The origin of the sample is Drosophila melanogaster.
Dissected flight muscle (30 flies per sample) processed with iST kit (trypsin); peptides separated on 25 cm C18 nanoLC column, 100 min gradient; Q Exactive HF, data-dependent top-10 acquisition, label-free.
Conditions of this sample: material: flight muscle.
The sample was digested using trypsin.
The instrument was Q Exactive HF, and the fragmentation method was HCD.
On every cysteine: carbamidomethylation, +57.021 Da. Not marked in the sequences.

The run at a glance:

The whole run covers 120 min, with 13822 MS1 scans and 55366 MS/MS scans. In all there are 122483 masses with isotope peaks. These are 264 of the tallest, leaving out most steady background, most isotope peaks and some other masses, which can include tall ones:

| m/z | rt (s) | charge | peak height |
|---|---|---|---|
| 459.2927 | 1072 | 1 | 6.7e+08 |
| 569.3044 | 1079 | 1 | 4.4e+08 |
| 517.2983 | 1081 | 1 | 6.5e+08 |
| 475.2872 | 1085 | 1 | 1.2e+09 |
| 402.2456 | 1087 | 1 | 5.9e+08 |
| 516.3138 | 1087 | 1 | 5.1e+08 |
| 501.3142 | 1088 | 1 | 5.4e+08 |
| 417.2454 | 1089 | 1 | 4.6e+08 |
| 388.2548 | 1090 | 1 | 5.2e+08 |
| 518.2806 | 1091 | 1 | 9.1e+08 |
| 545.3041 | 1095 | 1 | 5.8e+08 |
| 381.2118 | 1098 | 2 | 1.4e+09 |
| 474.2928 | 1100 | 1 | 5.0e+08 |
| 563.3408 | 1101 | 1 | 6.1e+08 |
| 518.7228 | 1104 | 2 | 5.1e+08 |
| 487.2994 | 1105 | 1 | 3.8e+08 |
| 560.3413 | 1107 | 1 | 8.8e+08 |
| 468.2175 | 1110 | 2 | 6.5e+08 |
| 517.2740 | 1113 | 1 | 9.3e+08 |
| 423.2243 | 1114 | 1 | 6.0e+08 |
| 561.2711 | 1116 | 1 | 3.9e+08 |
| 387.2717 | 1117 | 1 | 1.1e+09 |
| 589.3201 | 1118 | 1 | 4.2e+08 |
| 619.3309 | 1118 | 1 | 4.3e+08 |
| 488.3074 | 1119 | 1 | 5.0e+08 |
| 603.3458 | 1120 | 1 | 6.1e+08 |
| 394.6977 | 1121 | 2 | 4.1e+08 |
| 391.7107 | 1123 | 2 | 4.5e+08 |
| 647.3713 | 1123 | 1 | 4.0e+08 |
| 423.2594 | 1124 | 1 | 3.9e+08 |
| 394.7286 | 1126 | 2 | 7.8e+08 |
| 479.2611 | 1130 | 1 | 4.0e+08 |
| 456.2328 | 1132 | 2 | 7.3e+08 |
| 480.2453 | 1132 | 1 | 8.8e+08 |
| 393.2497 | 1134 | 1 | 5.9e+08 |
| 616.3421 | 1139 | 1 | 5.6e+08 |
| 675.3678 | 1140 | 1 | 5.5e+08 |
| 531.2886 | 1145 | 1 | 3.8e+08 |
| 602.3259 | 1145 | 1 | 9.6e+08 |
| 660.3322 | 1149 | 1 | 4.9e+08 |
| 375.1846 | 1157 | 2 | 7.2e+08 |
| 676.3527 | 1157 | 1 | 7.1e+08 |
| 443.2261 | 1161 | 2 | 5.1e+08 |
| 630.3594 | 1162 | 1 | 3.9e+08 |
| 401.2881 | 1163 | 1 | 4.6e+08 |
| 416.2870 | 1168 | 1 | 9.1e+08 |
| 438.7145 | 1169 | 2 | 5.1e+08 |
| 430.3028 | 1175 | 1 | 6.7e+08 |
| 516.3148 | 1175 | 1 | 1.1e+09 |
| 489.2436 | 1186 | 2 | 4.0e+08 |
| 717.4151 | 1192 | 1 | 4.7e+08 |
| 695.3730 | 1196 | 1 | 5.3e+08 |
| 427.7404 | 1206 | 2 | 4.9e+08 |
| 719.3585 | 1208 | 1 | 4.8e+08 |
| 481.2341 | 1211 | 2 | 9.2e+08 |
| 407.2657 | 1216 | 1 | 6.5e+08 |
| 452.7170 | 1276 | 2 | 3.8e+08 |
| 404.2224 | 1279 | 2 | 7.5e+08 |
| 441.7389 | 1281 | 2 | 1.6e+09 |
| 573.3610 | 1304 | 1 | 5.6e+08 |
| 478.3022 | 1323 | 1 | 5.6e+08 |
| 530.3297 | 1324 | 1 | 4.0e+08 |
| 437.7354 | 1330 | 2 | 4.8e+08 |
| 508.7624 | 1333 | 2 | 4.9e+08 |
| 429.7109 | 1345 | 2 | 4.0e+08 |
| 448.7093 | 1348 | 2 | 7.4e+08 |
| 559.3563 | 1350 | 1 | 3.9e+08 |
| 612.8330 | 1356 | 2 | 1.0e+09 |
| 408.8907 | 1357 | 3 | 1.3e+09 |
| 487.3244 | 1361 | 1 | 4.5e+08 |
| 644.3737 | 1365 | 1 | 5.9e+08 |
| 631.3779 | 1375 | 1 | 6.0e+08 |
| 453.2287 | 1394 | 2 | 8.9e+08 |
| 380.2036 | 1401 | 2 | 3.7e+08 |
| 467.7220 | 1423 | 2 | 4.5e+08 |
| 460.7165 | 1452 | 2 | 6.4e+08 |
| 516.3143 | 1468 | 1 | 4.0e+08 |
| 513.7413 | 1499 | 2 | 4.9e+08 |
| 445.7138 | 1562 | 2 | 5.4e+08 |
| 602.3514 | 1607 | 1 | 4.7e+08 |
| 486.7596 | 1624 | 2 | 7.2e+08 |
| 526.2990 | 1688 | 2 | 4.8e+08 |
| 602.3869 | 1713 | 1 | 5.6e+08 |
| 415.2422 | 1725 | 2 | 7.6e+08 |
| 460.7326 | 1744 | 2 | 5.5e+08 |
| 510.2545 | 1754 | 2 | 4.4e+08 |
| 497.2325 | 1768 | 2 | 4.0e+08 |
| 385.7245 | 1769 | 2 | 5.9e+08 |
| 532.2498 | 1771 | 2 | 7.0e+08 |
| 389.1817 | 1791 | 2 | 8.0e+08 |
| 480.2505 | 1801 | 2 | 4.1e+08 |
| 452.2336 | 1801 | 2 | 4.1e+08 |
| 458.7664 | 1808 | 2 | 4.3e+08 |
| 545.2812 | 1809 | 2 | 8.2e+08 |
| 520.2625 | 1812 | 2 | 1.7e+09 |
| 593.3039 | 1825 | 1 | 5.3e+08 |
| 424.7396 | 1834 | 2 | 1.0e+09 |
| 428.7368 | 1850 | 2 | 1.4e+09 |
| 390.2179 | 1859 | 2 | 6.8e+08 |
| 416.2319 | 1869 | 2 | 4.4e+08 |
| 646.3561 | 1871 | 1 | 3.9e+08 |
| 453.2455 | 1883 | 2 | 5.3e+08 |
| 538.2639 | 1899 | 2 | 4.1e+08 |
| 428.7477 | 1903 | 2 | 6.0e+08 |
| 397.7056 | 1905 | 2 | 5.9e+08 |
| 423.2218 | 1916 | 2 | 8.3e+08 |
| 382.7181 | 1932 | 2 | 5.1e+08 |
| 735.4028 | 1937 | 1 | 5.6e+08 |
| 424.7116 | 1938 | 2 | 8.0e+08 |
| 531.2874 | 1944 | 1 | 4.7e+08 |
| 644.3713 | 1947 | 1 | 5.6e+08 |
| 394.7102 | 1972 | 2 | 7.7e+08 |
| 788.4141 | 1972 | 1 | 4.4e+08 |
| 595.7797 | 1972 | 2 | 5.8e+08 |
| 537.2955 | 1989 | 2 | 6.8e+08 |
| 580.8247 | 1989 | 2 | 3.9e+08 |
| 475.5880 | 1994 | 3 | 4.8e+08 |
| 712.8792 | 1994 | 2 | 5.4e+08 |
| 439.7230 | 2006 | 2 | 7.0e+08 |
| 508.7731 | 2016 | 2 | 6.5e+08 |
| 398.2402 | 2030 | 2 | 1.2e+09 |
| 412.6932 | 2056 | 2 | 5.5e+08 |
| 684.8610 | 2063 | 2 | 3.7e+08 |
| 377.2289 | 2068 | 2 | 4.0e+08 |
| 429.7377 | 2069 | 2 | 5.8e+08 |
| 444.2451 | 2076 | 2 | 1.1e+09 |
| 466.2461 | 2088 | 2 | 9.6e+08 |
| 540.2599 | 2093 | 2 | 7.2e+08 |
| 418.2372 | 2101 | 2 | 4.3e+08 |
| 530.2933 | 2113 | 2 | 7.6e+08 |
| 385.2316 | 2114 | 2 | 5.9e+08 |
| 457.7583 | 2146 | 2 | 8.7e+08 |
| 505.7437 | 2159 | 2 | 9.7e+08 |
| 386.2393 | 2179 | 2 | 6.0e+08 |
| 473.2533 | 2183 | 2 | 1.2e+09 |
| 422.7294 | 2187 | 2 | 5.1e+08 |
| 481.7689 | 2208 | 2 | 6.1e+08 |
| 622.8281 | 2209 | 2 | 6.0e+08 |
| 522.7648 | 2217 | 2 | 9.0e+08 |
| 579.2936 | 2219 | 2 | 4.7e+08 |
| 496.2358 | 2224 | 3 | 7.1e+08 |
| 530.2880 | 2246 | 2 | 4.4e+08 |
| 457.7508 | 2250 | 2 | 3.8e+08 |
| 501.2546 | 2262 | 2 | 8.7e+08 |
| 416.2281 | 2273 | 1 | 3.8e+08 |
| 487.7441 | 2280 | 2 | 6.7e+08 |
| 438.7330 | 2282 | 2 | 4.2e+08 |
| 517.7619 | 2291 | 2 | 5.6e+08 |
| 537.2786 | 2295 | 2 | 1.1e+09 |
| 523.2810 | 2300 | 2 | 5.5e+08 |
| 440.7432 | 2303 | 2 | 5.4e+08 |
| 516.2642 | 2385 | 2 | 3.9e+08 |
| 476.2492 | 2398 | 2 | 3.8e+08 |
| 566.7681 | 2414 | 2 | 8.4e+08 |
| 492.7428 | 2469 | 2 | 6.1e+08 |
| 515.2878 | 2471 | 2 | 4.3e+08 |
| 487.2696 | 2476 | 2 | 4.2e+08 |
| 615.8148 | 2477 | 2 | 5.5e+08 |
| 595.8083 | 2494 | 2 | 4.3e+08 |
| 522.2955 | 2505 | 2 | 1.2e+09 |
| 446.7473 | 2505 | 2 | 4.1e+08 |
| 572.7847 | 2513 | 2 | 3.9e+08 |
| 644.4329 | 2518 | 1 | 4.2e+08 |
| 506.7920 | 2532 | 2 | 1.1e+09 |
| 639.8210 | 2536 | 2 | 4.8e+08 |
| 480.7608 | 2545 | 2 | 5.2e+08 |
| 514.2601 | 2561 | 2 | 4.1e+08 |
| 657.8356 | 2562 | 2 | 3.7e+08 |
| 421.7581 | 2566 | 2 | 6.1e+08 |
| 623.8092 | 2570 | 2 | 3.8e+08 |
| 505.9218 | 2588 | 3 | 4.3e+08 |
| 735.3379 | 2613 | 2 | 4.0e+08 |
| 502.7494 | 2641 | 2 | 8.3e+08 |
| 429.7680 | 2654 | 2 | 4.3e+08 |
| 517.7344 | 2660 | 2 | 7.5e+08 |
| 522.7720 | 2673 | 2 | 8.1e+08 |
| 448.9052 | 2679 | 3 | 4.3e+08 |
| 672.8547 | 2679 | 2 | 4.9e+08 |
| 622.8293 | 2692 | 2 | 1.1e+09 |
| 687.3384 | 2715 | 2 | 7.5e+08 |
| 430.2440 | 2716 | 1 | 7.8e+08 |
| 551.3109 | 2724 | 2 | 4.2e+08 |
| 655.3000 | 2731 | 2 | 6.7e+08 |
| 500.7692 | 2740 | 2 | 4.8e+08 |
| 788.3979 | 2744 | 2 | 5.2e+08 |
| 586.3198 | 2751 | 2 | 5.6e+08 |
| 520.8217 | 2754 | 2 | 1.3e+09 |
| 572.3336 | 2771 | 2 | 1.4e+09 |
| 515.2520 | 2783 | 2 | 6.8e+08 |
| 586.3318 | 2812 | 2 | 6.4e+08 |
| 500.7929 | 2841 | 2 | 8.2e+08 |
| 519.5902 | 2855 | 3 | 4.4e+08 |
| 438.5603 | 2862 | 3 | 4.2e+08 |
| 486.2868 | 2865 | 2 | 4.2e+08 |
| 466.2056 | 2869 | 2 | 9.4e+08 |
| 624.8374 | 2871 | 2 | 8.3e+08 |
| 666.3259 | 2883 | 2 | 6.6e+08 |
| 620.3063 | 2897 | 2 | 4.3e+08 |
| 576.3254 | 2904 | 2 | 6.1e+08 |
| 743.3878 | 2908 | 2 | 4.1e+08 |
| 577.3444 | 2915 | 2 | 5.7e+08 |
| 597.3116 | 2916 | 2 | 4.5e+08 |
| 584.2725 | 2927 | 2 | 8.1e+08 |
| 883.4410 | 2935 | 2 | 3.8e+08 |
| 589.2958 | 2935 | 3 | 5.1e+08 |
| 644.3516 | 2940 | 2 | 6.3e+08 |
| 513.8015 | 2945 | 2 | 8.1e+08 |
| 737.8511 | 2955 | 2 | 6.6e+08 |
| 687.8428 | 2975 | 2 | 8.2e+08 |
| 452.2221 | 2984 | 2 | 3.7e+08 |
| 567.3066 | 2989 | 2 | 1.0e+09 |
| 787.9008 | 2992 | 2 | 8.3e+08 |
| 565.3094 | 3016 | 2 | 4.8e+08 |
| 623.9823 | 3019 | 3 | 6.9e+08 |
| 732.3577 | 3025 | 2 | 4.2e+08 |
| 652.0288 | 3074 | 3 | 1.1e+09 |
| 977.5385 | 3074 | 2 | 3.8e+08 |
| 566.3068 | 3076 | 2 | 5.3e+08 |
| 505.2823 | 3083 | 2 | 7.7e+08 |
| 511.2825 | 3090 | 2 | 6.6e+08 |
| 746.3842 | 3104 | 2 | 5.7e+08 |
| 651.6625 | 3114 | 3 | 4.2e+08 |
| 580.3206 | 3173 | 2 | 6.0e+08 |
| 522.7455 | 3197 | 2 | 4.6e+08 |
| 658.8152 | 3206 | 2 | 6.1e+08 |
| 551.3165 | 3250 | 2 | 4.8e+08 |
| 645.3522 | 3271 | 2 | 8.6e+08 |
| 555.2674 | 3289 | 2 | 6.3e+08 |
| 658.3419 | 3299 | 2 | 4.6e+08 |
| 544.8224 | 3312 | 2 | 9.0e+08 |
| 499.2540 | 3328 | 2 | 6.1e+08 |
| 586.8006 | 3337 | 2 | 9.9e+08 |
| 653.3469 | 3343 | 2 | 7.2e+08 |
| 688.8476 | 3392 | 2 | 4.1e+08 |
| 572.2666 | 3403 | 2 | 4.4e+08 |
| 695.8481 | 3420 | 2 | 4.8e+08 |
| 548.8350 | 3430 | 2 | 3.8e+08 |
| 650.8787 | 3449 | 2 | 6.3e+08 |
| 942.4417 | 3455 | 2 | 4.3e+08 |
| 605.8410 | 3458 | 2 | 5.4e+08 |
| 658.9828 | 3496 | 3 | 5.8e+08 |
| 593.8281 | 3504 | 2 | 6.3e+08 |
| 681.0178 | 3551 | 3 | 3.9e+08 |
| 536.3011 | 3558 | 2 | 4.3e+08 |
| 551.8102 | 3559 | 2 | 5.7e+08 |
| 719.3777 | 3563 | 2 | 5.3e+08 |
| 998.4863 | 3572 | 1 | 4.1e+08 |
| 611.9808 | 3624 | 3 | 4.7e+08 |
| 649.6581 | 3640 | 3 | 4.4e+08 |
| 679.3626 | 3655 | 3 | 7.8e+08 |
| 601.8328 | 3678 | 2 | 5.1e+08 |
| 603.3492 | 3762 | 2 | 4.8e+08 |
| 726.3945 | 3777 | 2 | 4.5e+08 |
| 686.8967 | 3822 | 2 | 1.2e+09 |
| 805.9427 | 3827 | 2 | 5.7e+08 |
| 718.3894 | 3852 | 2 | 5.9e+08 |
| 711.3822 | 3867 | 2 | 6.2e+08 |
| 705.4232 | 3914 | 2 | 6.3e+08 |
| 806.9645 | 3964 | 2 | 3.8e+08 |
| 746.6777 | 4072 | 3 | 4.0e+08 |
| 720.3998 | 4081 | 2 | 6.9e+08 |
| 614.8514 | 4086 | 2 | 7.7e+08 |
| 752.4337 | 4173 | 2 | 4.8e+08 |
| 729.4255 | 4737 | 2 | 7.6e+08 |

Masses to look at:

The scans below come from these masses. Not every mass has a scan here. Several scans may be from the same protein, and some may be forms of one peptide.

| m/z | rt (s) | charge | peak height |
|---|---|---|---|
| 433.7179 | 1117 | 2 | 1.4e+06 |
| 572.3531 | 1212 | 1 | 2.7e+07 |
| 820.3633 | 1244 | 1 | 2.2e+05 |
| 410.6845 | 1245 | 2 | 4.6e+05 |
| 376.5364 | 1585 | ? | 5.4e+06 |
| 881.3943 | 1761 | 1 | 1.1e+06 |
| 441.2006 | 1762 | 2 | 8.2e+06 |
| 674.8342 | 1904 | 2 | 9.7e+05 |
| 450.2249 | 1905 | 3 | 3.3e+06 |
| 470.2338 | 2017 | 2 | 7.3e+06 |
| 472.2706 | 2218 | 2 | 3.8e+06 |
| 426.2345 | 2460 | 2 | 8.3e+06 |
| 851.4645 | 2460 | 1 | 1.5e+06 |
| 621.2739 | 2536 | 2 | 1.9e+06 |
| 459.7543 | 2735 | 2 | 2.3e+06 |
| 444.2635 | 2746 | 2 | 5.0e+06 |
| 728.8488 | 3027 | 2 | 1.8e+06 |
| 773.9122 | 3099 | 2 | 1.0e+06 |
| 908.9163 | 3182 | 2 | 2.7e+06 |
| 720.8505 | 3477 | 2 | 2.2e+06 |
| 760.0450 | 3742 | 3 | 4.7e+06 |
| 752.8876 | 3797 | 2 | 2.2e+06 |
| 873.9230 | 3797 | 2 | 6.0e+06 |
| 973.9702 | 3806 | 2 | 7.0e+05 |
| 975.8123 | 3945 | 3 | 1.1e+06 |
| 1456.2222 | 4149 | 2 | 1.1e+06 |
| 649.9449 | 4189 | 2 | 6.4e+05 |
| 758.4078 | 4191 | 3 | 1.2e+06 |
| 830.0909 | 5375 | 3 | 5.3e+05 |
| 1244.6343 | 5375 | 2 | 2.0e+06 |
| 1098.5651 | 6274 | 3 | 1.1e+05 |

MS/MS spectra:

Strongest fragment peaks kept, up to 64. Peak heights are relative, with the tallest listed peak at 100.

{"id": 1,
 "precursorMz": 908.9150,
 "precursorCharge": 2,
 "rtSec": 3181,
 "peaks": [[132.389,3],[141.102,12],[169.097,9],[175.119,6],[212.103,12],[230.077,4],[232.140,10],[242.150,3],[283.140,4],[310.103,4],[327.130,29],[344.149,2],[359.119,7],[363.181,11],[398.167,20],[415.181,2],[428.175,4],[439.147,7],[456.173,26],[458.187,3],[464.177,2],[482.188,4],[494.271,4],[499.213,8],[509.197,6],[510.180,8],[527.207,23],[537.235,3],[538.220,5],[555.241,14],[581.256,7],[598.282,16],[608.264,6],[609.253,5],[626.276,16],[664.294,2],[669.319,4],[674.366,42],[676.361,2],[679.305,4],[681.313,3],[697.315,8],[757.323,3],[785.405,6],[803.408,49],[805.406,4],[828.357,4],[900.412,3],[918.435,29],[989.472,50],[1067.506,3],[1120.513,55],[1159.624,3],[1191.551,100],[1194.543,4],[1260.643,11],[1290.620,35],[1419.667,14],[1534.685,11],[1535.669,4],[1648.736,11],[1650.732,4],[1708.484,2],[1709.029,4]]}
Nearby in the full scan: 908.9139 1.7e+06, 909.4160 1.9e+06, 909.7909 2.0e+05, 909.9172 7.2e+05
Match: APNDEVAMADEPTIMGR
Confidence: confident, 99%
From: FI18012p1 (Dmel\CG4984, E1JGK3)
What each peak is:
- a2, 141.10
- b2, 169.10
- y1, 175.12
- int(PN), 212.10
- int(ND), 230.08
- y2, 232.14
- b3, 283.14
- int(PND), 327.13
- int(NDE), 359.12
- y3, 363.18
- b4, 398.17
- int(DEVA), 415.18
- int(PNDE), 456.17
- int(NDEV), 458.19
- a5, 499.21
- b5-H2O, 509.20
- b5-NH3, 510.18
- b5, 527.21
- int(PNDEV), 555.24
- a6, 598.28
- b6-H2O, 608.26
- b6-NH3, 609.25
- b6, 626.28
- a7, 669.32
- y6, 674.37
- b7-H2O, 679.31
- b7, 697.32
- y7-H2O, 785.41
- y7, 803.41
- b8, 828.36
- y8, 918.44
- y9, 989.47
- y10, 1120.51
- y11, 1191.55
- y12, 1290.62
- y13, 1419.67
- y14, 1534.69
- y15, 1648.74

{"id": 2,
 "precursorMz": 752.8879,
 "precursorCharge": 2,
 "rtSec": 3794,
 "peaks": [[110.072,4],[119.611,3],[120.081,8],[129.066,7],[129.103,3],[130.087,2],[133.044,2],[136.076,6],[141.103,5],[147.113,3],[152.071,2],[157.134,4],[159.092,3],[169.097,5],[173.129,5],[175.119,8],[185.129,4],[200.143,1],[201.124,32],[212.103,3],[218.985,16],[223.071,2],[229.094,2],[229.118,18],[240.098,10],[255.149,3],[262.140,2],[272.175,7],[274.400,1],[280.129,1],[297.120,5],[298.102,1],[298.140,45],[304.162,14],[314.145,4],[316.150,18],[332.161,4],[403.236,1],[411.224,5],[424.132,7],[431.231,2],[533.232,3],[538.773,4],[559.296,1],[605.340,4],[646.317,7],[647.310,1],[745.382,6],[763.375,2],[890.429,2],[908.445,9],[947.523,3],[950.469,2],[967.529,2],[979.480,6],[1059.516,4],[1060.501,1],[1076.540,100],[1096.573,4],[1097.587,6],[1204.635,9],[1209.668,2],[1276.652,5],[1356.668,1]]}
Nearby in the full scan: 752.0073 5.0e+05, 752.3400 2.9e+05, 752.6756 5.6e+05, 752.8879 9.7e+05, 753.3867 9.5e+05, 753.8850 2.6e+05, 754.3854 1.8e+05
Match: DISIPAYVLNDER
Confidence: confident, 99%
From: FI18012p1 (Dmel\CG4984, E1JGK3)
What each peak is:
- Y immonium, 136.08
- int(PA-CO), 141.10
- int(PA), 169.10
- y1, 175.12
- a2, 201.12
- b2, 229.12
- b3-H2O, 298.14
- y2, 304.16
- b3, 316.15
- int(PAY), 332.16
- b4-H2O, 411.22
- int(PAYV), 431.23
- y4, 533.23
- y9^2+, 538.77
- y5, 646.32
- y6, 745.38
- y7-H2O, 890.43
- y7, 908.45
- y8, 979.48
- y9-NH3, 1059.52
- y9, 1076.54
- y11, 1276.65

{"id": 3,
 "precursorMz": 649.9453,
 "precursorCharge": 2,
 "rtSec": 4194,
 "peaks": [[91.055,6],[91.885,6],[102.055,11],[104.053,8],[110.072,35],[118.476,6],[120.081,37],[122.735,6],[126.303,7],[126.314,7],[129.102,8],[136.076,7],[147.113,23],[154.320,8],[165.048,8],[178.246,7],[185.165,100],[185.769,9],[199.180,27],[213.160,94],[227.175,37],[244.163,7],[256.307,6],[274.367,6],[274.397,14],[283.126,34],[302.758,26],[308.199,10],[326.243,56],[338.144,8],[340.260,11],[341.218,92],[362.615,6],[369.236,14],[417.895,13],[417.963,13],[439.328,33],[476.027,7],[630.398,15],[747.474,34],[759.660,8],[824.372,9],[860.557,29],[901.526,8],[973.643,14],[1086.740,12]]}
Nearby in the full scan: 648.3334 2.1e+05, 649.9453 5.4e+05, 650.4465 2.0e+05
Match: VILILVPPLPPK
Confidence: confident, 99%
From: FI18012p1 (Dmel\CG4984, E1JGK3)
What each peak is:
- y1-H2O, 129.10
- y1, 147.11
- a2, 185.17
- int(IL-CO), 199.18
- b2, 213.16
- int(IL), 227.18
- y2, 244.16
- int(PPL), 308.20
- b3, 326.24
- int(ILI), 340.26
- y3, 341.22
- b4, 439.33
- y7, 747.47
- y8, 860.56
- y9, 973.64

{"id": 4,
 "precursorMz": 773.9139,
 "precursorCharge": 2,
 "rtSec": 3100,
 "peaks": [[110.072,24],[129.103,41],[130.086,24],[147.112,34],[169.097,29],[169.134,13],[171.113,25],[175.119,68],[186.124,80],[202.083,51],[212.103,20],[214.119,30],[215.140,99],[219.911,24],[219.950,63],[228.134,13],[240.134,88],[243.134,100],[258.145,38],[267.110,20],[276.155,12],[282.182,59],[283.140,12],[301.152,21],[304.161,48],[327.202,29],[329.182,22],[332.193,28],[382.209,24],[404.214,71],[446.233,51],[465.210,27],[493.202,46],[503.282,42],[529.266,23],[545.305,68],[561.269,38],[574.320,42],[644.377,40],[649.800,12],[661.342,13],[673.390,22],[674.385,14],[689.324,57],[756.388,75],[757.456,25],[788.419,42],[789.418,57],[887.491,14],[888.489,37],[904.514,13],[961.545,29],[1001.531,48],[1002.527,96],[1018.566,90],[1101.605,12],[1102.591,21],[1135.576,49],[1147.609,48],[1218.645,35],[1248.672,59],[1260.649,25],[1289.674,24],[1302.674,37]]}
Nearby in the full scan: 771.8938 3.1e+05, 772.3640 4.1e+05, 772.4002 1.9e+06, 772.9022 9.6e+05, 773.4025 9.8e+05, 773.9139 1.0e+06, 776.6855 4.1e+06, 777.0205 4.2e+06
Match: GTVAAEGGFLVVNGQK
Confidence: confident, 99%
From: Glyceraldehyde-3-phosphate dehydrogenase 2 (Gapdh2, P07487) (or a close relative)
What each peak is:
- y1-H2O, 129.10
- y1-NH3, 130.09
- y1, 147.11
- b3-H2O, 240.13
- b3, 258.15
- b4, 329.18
- y3, 332.19
- b5-H2O, 382.21
- y4, 446.23
- b6, 529.27
- y5, 545.31
- y6, 644.38
- y7, 757.46
- y8-NH3, 887.49
- y8, 904.51
- y9, 961.55
- y10-NH3, 1001.53
- b11, 1002.53
- y10, 1018.57
- b12, 1101.61
- y11, 1147.61
- y12, 1218.65
- y13, 1289.67
Likely also present: IESNVNVDVAVGAEK/2 at m/z 772.40, with b2 243.13, y2 276.16, y4 404.21, y5 503.28, y6 574.32, y7 673.39, b7 756.39, y8 788.42

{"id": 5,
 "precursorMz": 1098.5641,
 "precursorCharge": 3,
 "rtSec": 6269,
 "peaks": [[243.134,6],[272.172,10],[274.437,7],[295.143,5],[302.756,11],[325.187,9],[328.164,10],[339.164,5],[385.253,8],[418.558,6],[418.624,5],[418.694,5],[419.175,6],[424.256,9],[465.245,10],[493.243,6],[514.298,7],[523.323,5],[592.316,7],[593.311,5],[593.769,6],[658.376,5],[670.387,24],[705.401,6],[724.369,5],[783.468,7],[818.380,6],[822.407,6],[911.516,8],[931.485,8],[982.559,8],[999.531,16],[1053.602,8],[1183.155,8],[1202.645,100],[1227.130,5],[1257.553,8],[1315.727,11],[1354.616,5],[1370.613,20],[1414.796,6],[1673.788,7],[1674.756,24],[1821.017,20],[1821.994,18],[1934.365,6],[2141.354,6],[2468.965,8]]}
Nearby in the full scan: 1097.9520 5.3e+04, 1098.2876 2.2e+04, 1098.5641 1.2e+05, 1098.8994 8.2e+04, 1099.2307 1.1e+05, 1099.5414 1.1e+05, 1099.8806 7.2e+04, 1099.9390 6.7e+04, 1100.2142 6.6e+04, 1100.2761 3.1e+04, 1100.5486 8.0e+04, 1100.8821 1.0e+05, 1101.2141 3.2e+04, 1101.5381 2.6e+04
Match: none found

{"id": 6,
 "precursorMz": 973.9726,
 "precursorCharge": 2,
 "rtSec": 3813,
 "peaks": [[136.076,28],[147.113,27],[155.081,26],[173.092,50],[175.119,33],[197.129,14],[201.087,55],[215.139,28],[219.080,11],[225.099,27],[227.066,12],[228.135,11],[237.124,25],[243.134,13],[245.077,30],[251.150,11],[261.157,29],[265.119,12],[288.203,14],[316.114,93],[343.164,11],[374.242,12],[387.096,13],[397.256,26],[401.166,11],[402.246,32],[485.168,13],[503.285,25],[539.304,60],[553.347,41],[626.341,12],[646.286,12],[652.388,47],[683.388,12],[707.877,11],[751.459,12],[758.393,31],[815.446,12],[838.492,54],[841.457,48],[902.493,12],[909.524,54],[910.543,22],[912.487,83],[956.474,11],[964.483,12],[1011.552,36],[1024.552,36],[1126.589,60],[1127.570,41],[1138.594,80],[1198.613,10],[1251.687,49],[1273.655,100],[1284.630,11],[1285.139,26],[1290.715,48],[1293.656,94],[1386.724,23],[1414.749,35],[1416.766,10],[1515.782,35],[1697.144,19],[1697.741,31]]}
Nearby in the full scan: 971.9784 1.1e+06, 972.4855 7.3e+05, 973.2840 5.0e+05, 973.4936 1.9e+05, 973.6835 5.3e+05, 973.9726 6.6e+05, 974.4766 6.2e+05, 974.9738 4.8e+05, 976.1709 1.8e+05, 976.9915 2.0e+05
Match: GVEDCIFDVASAANTHLK
Confidence: confident, 99%
From: NADH dehydrogenase (ubiquinone) complex I, assembly factor 6 homolog (sicily, Q9VYS5)
What each peak is:
- y1, 147.11
- y3, 397.26
- b4, 401.17
- y6, 683.39
- y8, 841.46
- y9, 912.49
- y10, 1011.55
- y11, 1126.59
- y12, 1273.66
- y13, 1386.72

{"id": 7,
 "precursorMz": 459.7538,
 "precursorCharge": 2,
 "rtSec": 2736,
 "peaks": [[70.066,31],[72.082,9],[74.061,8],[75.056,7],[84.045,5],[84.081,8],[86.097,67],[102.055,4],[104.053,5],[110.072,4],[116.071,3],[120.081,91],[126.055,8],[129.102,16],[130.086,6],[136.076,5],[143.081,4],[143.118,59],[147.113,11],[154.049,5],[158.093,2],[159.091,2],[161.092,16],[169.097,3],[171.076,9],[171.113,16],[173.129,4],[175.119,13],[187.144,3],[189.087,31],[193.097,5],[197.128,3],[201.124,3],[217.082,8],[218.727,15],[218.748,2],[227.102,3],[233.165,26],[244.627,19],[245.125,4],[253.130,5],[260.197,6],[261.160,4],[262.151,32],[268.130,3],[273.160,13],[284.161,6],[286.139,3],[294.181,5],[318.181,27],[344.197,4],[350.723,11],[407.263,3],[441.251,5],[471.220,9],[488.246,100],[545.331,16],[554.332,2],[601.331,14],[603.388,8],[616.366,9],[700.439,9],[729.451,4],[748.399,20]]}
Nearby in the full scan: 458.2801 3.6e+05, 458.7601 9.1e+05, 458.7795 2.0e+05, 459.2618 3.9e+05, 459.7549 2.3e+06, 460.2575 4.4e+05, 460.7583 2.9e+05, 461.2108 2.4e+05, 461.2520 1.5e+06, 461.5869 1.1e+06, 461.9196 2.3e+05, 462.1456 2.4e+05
Match: GIFIPESR
Confidence: confident, 98%
From: FI18012p1 (Dmel\CG4984, E1JGK3)
What each peak is:
- P immonium, 70.07
- E-H2O immonium, 84.05
- L/I immonium, 86.10
- E immonium, 102.06
- F immonium, 120.08
- a2, 143.12
- y1-NH3, 158.09
- b2, 171.11
- y1, 175.12
- int(ES-CO), 189.09
- int(ES), 217.08
- int(PE), 227.10
- int(IF-CO), 233.17
- y4^2+, 244.63
- y2-NH3, 245.13
- int(IF), 261.16
- y2, 262.15
- b3, 318.18
- y4-NH3, 471.22
- y4, 488.25
- y5, 601.33
- y6, 748.40

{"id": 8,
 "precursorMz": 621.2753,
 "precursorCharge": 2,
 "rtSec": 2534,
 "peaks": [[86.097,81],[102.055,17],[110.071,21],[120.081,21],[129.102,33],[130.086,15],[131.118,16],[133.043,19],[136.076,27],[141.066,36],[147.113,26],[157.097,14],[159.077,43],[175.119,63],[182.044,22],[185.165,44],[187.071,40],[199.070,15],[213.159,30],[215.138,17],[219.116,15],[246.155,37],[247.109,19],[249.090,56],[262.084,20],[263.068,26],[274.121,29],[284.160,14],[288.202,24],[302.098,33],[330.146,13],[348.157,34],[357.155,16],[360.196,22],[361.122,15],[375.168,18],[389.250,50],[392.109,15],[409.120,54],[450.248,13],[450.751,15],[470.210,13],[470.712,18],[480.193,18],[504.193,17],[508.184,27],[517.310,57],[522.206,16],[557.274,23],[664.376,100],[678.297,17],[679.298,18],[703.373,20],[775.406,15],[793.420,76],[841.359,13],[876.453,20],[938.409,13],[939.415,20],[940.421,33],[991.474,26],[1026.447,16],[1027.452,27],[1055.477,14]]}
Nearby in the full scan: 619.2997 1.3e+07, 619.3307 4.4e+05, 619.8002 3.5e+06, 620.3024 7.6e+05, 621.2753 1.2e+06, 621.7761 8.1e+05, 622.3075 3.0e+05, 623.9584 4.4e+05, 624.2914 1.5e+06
Match: GEDM[+15.9949]EFQTLR
Confidence: confident, 99%
From: FI18012p1 (Dmel\CG4984, E1JGK3)
What each peak is:
- L/I immonium, 86.10
- E immonium, 102.06
- F immonium, 120.08
- a2, 159.08
- y1, 175.12
- b2, 187.07
- y2, 288.20
- b3, 302.10
- y3, 389.25
- int(EDM[+15.9949]), 392.11
- y4, 517.31
- y5, 664.38
- y6-H2O, 775.41
- y6, 793.42
- y7-CH4SO, 876.45
- y8, 1055.48

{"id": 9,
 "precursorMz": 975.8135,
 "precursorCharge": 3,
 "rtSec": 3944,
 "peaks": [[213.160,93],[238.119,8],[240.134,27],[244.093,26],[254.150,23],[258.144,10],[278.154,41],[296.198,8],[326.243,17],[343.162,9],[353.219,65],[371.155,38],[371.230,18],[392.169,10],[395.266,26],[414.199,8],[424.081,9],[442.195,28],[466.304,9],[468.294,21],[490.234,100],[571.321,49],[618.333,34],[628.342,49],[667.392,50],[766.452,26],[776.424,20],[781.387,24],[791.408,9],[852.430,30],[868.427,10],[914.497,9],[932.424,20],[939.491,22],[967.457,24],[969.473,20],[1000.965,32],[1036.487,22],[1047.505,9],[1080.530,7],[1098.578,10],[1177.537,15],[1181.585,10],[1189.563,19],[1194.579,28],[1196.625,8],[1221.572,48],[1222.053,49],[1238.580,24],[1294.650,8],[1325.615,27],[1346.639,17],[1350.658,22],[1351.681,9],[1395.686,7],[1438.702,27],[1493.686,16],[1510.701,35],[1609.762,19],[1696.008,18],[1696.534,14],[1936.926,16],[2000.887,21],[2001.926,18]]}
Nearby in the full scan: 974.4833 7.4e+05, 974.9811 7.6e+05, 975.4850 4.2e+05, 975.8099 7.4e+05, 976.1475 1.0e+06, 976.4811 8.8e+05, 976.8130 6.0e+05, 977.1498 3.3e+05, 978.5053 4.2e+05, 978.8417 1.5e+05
Match: VIISAPSADAPM[+15.9949]FVCGVNLDAYKPDMK
Confidence: confident, 99%
From: Glyceraldehyde-3-phosphate dehydrogenase 2 (Gapdh2, P07487)
What each peak is:
- b2, 213.16
- y2, 278.15
- b3, 326.24
- int(NLD), 343.16
- int(PSAD), 371.16
- b4-H2O, 395.27
- int(NLDA), 414.20
- int(PSADA), 442.20
- b5-H2O, 466.30
- y4, 490.23
- y5, 618.33
- y6, 781.39
- y7, 852.43
- y8, 967.46
- y17^2+, 1000.97
- y18^2+, 1036.49
- y9, 1080.53
- y22-CH4SO^2+, 1189.56
- y10, 1194.58
- y22^2+, 1221.57
- y12, 1350.66
- y13-NH3, 1493.69
- y13, 1510.70
- y14, 1609.76
- y17-CH4SO, 1936.93

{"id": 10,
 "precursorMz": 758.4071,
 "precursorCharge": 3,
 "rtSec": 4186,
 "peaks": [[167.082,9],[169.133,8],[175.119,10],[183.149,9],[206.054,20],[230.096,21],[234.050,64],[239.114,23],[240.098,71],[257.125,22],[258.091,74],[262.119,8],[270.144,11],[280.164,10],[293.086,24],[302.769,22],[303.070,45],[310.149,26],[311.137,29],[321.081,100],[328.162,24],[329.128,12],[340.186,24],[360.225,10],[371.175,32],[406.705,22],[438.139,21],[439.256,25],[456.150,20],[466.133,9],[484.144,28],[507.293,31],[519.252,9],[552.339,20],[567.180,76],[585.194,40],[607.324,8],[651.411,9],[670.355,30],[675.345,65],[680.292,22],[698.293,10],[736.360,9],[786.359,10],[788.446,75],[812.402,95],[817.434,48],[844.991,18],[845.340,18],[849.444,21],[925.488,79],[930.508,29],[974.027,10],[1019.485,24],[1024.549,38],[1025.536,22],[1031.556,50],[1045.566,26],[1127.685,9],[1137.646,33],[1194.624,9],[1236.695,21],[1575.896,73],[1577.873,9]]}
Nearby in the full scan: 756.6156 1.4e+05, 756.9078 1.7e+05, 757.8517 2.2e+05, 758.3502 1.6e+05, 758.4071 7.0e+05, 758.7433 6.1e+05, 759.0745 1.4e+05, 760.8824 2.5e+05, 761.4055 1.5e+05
Match: QQAPCIPLEVLVLHGVSQER
Confidence: confident, 99%
From: NADH dehydrogenase (ubiquinone) complex I, assembly factor 6 homolog (sicily, Q9VYS5)
What each peak is:
- y1, 175.12
- int(PC-CO), 230.10
- b2-H2O, 239.11
- b2-NH3, 240.10
- b2, 257.13
- int(PC), 258.09
- b3-H2O, 310.15
- b3-NH3, 311.14
- b3, 328.16
- int(APC), 329.13
- int(PLE), 340.19
- int(PCI), 371.18
- y7^2+, 406.71
- int(PLEV), 439.26
- y4, 519.25
- int(PLEVL), 552.34
- int(PLEVLV), 651.41
- y6, 675.35
- y14^2+, 788.45
- y7, 812.40
- y15^2+, 844.99
- y8, 925.49
- y9, 1024.55
- y10, 1137.65
- y11, 1236.70
- y14, 1575.90

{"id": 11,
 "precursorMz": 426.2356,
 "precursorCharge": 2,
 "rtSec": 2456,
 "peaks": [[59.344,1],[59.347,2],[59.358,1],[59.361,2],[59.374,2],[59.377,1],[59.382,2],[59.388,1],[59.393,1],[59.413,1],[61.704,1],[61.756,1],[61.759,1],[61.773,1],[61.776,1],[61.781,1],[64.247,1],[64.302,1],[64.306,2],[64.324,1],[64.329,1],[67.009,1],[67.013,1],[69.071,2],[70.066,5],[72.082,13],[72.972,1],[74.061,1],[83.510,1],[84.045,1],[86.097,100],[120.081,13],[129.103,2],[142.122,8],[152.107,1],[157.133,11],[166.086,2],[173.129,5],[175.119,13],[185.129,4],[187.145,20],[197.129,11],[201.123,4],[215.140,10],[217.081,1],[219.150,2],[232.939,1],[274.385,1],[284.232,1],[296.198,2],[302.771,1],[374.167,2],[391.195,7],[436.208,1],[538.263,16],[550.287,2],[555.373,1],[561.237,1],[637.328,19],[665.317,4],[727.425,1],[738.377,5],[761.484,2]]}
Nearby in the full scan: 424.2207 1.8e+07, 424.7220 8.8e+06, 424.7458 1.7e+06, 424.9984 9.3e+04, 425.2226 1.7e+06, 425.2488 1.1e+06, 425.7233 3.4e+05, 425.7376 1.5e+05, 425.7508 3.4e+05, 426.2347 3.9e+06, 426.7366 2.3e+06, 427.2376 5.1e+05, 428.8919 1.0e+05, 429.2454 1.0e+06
Match: ITVFSER
Confidence: confident, 99%
From: Glyceraldehyde-3-phosphate dehydrogenase 2 (Gapdh2, P07487) (or a close relative)
What each peak is:
- V immonium, 72.08
- T immonium, 74.06
- E-H2O immonium, 84.05
- L/I immonium, 86.10
- F immonium, 120.08
- int(TV-CO), 173.13
- y1, 175.12
- a2, 187.15
- b2-H2O, 197.13
- int(TV), 201.12
- b2, 215.14
- int(SE), 217.08
- b3-H2O, 296.20
- y3-NH3, 374.17
- y3, 391.20
- y4, 538.26
- y5, 637.33
- y6, 738.38

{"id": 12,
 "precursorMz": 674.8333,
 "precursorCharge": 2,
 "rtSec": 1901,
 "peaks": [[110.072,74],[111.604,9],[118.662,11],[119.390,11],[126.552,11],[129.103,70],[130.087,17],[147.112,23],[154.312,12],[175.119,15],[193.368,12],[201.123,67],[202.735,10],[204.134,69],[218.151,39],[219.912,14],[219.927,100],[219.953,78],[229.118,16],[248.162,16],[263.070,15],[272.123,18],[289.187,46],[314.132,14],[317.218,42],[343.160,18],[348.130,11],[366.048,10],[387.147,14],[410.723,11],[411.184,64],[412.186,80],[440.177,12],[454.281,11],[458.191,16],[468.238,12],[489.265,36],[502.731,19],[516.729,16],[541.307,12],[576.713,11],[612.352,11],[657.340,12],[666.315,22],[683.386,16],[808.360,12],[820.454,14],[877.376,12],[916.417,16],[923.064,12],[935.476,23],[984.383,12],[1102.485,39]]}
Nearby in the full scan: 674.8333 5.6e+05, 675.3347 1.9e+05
Match: DLNADHAASHLGK
Confidence: confident, 99%
From: NADH dehydrogenase (ubiquinone) complex I, assembly factor 6 homolog (sicily, Q9VYS5)
What each peak is:
- H immonium, 110.07
- y1-H2O, 129.10
- y1-NH3, 130.09
- y1, 147.11
- a2, 201.12
- y2, 204.13
- b2, 229.12
- y3, 317.22
- b3, 343.16
- y8^2+, 410.72
- y4, 454.28
- y9^2+, 468.24
- b10^2+, 516.73
- y5, 541.31
- y6, 612.35
- prec-NH3^2+, 666.32
- y7, 683.39
- b8, 808.36
- y8, 820.45
- b9-H2O, 877.38
- y9, 935.48

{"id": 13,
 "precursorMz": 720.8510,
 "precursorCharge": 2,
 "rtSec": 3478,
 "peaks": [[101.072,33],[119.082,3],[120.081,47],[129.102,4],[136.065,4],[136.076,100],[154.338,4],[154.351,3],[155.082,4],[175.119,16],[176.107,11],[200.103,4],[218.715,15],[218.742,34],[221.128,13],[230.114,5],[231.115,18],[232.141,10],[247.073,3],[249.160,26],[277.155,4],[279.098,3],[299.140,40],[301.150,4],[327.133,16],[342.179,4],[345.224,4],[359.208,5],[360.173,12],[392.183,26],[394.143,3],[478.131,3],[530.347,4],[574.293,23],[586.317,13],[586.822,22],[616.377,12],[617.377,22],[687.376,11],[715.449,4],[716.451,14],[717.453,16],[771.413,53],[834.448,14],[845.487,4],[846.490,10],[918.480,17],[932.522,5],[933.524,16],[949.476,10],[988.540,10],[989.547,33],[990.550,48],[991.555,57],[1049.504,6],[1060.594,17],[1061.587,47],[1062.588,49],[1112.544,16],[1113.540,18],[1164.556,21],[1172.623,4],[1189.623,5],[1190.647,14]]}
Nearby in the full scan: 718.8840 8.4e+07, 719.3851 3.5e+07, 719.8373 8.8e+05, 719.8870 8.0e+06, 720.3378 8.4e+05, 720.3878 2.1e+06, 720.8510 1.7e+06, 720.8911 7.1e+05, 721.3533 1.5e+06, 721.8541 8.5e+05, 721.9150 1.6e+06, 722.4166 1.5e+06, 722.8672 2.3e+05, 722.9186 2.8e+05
Match: YIDMFPNSNALR
Confidence: probable, 90%
From: FI18012p1 (Dmel\CG4984, E1JGK3)
What each peak is:
- F immonium, 120.08
- Y immonium, 136.08
- y1, 175.12
- a2, 249.16
- b2, 277.16
- b3, 392.18
- int(DMF), 394.14
- y7, 771.41
- y8, 918.48
- y10, 1164.56

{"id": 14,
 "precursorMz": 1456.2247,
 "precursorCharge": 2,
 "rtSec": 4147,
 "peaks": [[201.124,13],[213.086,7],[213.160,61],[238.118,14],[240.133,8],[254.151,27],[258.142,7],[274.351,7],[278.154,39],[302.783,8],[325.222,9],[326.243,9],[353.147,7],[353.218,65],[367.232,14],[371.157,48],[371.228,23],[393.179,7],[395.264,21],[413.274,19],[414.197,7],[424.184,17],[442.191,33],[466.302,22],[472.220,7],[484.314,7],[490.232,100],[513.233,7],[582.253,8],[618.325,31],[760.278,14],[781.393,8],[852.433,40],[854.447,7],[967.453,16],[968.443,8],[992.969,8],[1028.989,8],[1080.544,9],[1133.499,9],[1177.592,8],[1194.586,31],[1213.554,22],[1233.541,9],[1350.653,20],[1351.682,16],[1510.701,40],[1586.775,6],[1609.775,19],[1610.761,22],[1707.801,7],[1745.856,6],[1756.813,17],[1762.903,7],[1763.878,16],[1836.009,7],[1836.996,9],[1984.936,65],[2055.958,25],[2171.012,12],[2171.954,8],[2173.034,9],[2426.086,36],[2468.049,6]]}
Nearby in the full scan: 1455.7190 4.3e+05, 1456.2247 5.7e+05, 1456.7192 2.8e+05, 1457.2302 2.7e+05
Match: VIISAPSADAPMFVCGVNLDAYKPDMK isolated at M+2
Confidence: confident, 99%
From: Glyceraldehyde-3-phosphate dehydrogenase 2 (Gapdh2, P07487)
What each peak is:
- int(IS), 201.12
- int(PD), 213.09
- b2, 213.16
- y2, 278.15
- b3, 326.24
- int(PSAD), 371.16
- y3, 393.18
- b4-H2O, 395.26
- b4, 413.27
- int(NLDA), 414.20
- int(PSADA), 442.19
- b5-H2O, 466.30
- y4-H2O, 472.22
- b5, 484.31
- y4, 490.23
- y5, 618.33
- y6, 781.39
- y7, 852.43
- b9, 854.45
- y8, 967.45
- y17^2+, 992.97
- y9, 1080.54
- y10, 1194.59
- y22^2+, 1213.55
- y12, 1350.65
- y13, 1510.70
- y14, 1609.78
- y15, 1756.81
- y17, 1984.94
- y18, 2055.96
- y19, 2171.01
- y22, 2426.09

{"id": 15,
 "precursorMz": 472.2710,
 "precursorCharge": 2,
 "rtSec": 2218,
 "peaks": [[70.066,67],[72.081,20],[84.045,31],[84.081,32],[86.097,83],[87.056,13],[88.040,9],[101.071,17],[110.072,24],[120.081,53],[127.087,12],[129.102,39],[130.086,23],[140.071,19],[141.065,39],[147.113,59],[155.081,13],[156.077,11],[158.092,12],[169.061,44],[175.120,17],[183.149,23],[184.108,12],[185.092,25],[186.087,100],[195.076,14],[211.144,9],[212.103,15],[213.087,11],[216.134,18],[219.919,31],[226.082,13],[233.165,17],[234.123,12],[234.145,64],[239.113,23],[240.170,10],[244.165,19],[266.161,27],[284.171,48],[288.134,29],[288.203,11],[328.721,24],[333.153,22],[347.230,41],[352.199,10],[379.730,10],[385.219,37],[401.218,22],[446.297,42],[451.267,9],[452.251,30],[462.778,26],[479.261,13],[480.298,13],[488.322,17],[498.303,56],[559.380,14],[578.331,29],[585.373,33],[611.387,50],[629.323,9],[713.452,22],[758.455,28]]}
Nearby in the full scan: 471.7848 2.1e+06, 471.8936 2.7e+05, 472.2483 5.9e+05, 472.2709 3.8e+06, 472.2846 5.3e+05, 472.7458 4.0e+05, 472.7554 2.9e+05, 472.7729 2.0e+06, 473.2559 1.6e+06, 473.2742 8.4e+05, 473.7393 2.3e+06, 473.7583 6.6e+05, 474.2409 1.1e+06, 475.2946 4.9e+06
Match: ANFLLTHK
Confidence: confident, 99%
From: NADH dehydrogenase (ubiquinone) complex I, assembly factor 6 homolog (sicily, Q9VYS5)
What each peak is:
- K-NH3 immonium, 84.08
- L/I immonium, 86.10
- N immonium, 87.06
- H immonium, 110.07
- F immonium, 120.08
- y1-H2O, 129.10
- y1-NH3, 130.09
- y1, 147.11
- a2, 158.09
- b2-NH3, 169.06
- b2, 186.09
- y2-H2O, 266.16
- y2, 284.17
- b3, 333.15
- int(LTH), 352.20
- y6^2+, 379.73
- y3, 385.22
- y4-H2O, 480.30
- y4, 498.30
- y5, 611.39
- y6, 758.46
Likely also present: QTGPIVISK/2 at m/z 471.78, with y2 234.15, y3 347.23, y4 446.30, y5 559.38, y7 713.45

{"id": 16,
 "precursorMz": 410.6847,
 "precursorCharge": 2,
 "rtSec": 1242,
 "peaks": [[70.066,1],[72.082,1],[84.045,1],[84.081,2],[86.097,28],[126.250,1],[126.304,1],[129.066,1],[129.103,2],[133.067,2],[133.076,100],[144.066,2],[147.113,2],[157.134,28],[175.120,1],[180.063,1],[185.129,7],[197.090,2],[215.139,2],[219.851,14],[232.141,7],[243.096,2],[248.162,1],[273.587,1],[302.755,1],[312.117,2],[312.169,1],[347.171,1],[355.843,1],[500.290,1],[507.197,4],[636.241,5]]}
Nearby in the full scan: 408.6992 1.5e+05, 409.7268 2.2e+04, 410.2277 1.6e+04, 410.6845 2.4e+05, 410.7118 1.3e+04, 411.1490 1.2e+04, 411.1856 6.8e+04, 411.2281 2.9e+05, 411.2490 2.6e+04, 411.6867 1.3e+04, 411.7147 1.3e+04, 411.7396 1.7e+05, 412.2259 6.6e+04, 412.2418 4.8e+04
Match: ALECDGR
Confidence: confident, 99%
From: Eukaryotic translation initiation factor 4H (eIF4H1, X2JC79)
What each peak is:
- E-H2O immonium, 84.05
- L/I immonium, 86.10
- a2, 157.13
- y1, 175.12
- b2, 185.13
- y2, 232.14
- y3, 347.17
- y4, 507.20
- y5, 636.24

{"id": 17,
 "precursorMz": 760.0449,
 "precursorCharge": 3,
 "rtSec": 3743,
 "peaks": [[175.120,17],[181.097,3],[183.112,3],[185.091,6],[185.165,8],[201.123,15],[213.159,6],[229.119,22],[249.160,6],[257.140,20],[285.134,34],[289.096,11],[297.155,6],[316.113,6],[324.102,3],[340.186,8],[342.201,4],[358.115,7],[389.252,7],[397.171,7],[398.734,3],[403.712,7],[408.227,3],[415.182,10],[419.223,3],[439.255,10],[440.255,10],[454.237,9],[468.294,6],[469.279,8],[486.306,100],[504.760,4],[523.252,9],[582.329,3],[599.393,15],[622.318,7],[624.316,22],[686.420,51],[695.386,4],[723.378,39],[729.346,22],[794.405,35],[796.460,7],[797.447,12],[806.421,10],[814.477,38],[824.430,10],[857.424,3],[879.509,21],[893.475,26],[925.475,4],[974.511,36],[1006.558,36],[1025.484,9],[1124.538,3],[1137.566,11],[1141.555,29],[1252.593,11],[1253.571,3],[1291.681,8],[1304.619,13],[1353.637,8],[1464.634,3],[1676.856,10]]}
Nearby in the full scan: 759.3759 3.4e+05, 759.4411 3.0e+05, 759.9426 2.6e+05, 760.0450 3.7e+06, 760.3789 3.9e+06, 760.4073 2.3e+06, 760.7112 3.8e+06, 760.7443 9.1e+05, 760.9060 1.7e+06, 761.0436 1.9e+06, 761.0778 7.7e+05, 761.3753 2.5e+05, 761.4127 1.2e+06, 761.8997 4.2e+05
Match: HFPLEVTTTDYCQSLPTIR
Confidence: confident, 99%
From: LD06441p (mRpS35, Q9VZX6)
What each peak is:
- y1, 175.12
- int(VT-H2O), 183.11
- int(VT), 201.12
- int(EV), 229.12
- a2, 257.14
- b2, 285.13
- int(CQ), 289.10
- int(YC), 324.10
- int(PLE), 340.19
- int(LEV), 342.20
- y3, 389.25
- y7-H2O^2+, 398.73
- b7-H2O^2+, 403.71
- int(PLEV), 439.26
- b8-H2O^2+, 454.24
- y4-H2O, 468.29
- y4-NH3, 469.28
- y4, 486.31
- b9-H2O^2+, 504.76
- y5, 599.39
- b5, 624.32
- y6, 686.42
- a6, 695.39
- b6, 723.38
- y7-H2O, 796.46
- y7-NH3, 797.45
- b7-H2O, 806.42
- y7, 814.48
- b7, 824.43
- b8, 925.48
- y8, 974.51
- y9, 1137.57
- b10, 1141.56
- y10, 1252.59
- b11, 1304.62
- y11, 1353.64
- b12, 1464.63

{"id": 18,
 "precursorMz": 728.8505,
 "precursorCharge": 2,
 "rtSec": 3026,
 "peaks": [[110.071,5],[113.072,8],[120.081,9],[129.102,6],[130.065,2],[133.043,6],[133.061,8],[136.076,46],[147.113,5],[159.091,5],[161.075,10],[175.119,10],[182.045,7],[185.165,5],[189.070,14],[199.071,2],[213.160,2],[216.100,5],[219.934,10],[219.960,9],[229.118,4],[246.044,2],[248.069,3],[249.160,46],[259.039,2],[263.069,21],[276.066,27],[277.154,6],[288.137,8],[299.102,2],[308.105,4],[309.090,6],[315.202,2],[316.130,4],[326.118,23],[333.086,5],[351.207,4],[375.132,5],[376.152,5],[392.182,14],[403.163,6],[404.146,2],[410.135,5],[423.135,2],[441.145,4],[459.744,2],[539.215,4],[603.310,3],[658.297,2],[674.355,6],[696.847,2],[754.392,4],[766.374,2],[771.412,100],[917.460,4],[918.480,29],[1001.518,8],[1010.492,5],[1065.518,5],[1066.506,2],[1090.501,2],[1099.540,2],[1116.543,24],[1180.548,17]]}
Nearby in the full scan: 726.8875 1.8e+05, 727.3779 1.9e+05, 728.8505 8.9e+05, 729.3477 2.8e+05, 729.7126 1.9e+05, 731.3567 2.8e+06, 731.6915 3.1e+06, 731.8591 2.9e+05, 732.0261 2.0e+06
Compared with scan 13, this peptide measures about 16.00 Da heavier. Recurring here: scan 13's b2, b3, y1, y7 and y8. Moved by the same mass: that scan's y10 to 1180.55.
Match: YIDM[+15.9949]FPNSNALR
Confidence: confident, 99%
From: FI18012p1 (Dmel\CG4984, E1JGK3)
What each peak is:
- F immonium, 120.08
- Y immonium, 136.08
- y1, 175.12
- int(ID), 229.12
- a2, 249.16
- int(DM[+15.9949]), 263.07
- b2, 277.15
- int(IDM[+15.9949]), 376.15
- b3, 392.18
- int(DM[+15.9949]F), 410.14
- y8^2+, 459.74
- b4, 539.22
- y6, 674.36
- prec-CH4SO^2+, 696.85
- y7-NH3, 754.39
- y7, 771.41
- y8, 918.48
- y9-CH4SO, 1001.52
- y9, 1065.52
- y10-CH4SO, 1116.54
- y10, 1180.55

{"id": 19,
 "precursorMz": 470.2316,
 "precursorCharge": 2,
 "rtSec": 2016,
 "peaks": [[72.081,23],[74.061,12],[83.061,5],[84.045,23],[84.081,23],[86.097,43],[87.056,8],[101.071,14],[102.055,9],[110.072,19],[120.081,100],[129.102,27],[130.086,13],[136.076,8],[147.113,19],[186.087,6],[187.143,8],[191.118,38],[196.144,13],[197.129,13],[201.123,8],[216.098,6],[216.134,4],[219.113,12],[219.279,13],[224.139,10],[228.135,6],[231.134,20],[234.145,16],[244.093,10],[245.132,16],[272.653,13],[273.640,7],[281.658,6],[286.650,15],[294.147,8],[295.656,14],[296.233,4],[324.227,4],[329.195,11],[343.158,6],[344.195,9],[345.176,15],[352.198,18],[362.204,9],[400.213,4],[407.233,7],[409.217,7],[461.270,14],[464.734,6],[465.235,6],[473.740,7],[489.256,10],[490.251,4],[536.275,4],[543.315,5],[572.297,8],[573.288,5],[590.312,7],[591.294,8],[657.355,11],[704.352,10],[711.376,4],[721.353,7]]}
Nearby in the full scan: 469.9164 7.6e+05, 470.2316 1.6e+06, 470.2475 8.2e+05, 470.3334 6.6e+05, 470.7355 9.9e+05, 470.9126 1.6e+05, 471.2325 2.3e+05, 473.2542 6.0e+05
Match: FANAELM[+15.9949]K
Confidence: probable, 90%
From: LD06441p (mRpS35, Q9VZX6)
What each peak is:
- E-H2O immonium, 84.05
- K-NH3 immonium, 84.08
- L/I immonium, 86.10
- N immonium, 87.06
- E immonium, 102.06
- F immonium, 120.08
- y1-H2O, 129.10
- y1-NH3, 130.09
- y1, 147.11
- a2, 191.12
- b2, 219.11
- y2, 294.15
- y3, 407.23
- y4, 536.28
- y5-CH4SO, 543.32
- y6-CH4SO, 657.36
- y6, 721.35

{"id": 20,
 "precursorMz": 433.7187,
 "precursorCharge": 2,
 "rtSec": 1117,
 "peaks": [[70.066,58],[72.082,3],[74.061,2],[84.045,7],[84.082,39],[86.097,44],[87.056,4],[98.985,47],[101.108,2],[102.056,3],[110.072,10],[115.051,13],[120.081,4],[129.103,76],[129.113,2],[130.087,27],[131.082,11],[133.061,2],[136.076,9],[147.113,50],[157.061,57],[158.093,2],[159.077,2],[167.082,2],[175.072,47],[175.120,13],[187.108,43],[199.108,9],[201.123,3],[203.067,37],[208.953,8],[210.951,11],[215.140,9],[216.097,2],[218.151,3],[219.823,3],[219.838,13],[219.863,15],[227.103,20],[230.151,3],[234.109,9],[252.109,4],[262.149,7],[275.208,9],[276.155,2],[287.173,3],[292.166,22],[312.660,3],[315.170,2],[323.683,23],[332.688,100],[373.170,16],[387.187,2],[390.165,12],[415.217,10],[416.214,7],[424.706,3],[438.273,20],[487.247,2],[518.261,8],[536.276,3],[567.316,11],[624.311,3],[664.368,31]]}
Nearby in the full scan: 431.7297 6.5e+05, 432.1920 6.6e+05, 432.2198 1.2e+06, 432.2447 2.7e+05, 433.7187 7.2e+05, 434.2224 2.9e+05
Match: SDPEYKK
Confidence: likely, 80%
From: LD34461p (Tom20, Q95RF6), if the peptide is right
What each peak is:
- P immonium, 70.07
- E-H2O immonium, 84.05
- K-NH3 immonium, 84.08
- K immonium, 101.11
- E immonium, 102.06
- y1-H2O, 129.10
- y1-NH3, 130.09
- Y immonium, 136.08
- y1, 147.11
- a2, 175.07
- int(PE-CO), 199.11
- b2, 203.07
- int(PE), 227.10
- y2, 275.21
- int(YK), 292.17
- y5-H2O^2+, 323.68
- y5^2+, 332.69
- int(PEY), 390.17
- y3, 438.27
- int(PEYK), 518.26
- y4, 567.32
- y5, 664.37

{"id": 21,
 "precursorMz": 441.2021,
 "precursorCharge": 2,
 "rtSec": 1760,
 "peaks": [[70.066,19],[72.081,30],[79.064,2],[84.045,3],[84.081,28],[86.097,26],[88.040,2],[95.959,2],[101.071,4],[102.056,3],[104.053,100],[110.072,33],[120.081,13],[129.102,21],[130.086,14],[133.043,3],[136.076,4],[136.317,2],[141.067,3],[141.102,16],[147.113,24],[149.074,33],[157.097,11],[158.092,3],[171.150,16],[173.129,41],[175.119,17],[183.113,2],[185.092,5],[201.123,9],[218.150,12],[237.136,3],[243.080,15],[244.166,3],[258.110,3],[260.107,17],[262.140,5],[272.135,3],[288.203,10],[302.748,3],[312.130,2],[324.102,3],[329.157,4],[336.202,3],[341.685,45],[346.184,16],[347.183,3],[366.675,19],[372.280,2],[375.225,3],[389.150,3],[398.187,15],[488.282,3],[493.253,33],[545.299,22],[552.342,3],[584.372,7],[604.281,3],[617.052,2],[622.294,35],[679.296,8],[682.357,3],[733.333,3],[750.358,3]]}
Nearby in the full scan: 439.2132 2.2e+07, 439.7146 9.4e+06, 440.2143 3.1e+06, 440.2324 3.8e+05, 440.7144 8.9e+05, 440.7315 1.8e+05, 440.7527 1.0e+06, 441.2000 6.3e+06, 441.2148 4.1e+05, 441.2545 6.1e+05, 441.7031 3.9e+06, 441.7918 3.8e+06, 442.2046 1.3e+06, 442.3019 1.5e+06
Match: MQEFGNR
Confidence: confident, 99%
From: LD34461p (Tom20, Q95RF6)
What each peak is:
- E-H2O immonium, 84.05
- Q immonium, 101.07
- E immonium, 102.06
- M immonium, 104.05
- F immonium, 120.08
- y1-NH3, 158.09
- y1, 175.12
- b2-NH3, 243.08
- b2, 260.11
- y2-NH3, 272.14
- y3-NH3, 329.16
- y3, 346.18
- y6-H2O^2+, 366.68
- b3, 389.15
- y4, 493.25
- y5-H2O, 604.28
- y5, 622.29
- y6-NH3, 733.33
- y6, 750.36

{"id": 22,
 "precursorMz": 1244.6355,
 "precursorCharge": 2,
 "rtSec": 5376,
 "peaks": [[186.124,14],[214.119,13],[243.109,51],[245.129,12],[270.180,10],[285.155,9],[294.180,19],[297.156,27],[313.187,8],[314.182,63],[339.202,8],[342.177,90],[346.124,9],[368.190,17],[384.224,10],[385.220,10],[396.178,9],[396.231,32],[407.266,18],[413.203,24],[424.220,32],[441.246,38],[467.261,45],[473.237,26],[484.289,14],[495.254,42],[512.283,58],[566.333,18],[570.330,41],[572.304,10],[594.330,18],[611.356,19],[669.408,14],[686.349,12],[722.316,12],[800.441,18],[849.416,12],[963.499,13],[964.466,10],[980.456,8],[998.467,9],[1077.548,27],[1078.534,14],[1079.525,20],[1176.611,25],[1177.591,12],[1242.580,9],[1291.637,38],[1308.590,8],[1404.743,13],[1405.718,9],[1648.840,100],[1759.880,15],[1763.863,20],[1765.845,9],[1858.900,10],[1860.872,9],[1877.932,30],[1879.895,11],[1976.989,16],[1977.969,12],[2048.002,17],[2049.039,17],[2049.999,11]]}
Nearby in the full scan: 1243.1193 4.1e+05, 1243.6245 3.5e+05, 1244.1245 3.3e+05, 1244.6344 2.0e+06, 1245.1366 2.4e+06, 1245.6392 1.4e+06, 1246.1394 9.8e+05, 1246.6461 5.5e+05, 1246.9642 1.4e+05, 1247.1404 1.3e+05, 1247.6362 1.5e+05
Match: GANVVAVNDPFIDVNYMVYLFK
Confidence: confident, 99%
From: Glyceraldehyde-3-phosphate dehydrogenase 2 (Gapdh2, P07487)
What each peak is:
- int(NV-CO), 186.12
- int(NV), 214.12
- b3, 243.11
- int(PF), 245.13
- int(VVA), 270.18
- int(ANV), 285.16
- y2, 294.18
- int(NVV), 313.19
- a4, 314.18
- b4, 342.18
- int(ANVV), 384.22
- y3, 407.27
- b5-NH3, 424.22
- b5, 441.25
- int(DPFI), 473.24
- a6, 484.29
- b6-NH3, 495.25
- b6, 512.28
- y4, 570.33
- int(PFIDV), 572.30
- b7-NH3, 594.33
- b7, 611.36
- y5, 669.41
- int(PFIDVN), 686.35
- y6, 800.44
- y7, 963.50
- y8, 1077.55
- y9, 1176.61
- y10, 1291.64
- y11, 1404.74
- y13, 1648.84
- y14, 1763.86
- y15-NH3, 1860.87
- y15, 1877.93
- y16, 1976.99
- y17, 2048.00

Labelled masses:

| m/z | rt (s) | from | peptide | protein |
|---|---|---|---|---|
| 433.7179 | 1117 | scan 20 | SDPEYKK (uncertain) | Tom20, if the peptide is right |
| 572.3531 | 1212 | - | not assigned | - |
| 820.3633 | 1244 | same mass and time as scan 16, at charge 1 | ALECDGR | eIF4H1 |
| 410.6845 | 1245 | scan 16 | ALECDGR | eIF4H1 |
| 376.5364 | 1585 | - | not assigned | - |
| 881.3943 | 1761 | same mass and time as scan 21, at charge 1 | MQEFGNR | Tom20 |
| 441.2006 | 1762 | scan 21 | MQEFGNR | Tom20 |
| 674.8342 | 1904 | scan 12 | DLNADHAASHLGK | sicily |
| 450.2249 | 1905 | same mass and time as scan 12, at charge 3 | DLNADHAASHLGK | sicily |
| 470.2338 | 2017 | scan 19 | FANAELM[+15.9949]K | mRpS35 |
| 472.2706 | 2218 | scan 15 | ANFLLTHK | sicily |
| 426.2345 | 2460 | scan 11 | ITVFSER | Gapdh2 (or a close relative) |
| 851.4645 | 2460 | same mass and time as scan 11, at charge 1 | ITVFSER | Gapdh2 (or a close relative) |
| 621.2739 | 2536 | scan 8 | GEDM[+15.9949]EFQTLR | FI18012p1 (E1JGK3) |
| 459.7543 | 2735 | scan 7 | GIFIPESR | FI18012p1 (E1JGK3) |
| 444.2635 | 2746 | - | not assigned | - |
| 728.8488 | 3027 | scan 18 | YIDM[+15.9949]FPNSNALR | FI18012p1 (E1JGK3) |
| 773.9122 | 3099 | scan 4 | GTVAAEGGFLVVNGQK | Gapdh2 (or a close relative) |
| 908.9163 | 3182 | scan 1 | APNDEVAMADEPTIMGR | FI18012p1 (E1JGK3) |
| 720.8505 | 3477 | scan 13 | YIDMFPNSNALR | FI18012p1 (E1JGK3) |
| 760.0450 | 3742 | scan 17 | HFPLEVTTTDYCQSLPTIR | mRpS35 |
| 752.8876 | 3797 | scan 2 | DISIPAYVLNDER | FI18012p1 (E1JGK3) |
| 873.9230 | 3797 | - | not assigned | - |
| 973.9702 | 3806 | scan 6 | GVEDCIFDVASAANTHLK | sicily |
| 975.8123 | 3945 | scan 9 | VIISAPSADAPM[+15.9949]FVCGVNLDAYKPDMK | Gapdh2 |
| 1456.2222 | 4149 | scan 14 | VIISAPSADAPMFVCGVNLDAYKPDMK isolated at M+2 | Gapdh2 |
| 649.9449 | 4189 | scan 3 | VILILVPPLPPK | FI18012p1 (E1JGK3) |
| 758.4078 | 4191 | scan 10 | QQAPCIPLEVLVLHGVSQER | sicily |
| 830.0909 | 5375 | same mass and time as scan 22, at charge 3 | GANVVAVNDPFIDVNYMVYLFK | Gapdh2 |
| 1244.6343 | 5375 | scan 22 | GANVVAVNDPFIDVNYMVYLFK | Gapdh2 |
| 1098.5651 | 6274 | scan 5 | not assigned | - |

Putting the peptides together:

- Scans 1, 2, 3, 7, 8, 13 and 18: 6 peptides of FI18012p1 (Dmel\CG4984, E1JGK3). These scans cover residues 61-68, 153-162, 249-273, 290-301 and 431-447 of its 447 residues.
- Scans 4, 9, 11, 14 and 22: 4 peptides of Glyceraldehyde-3-phosphate dehydrogenase 2 (Gapdh2, P07487). These scans cover residues 24-45, 55-77 and 116-142 of its 332 residues. 2 of the peptides could also come from a close relative.
- Scans 6, 10, 12 and 15: 4 peptides of NADH dehydrogenase (ubiquinone) complex I, assembly factor 6 homolog (sicily, Q9VYS5). These scans cover residues 197-209, 226-245, 255-272 and 305-312 of its 334 residues.
- Scans 17 and 19: 2 peptides of LD06441p (mRpS35, Q9VZX6). These scans cover residues 112-119 and 158-176 of its 326 residues.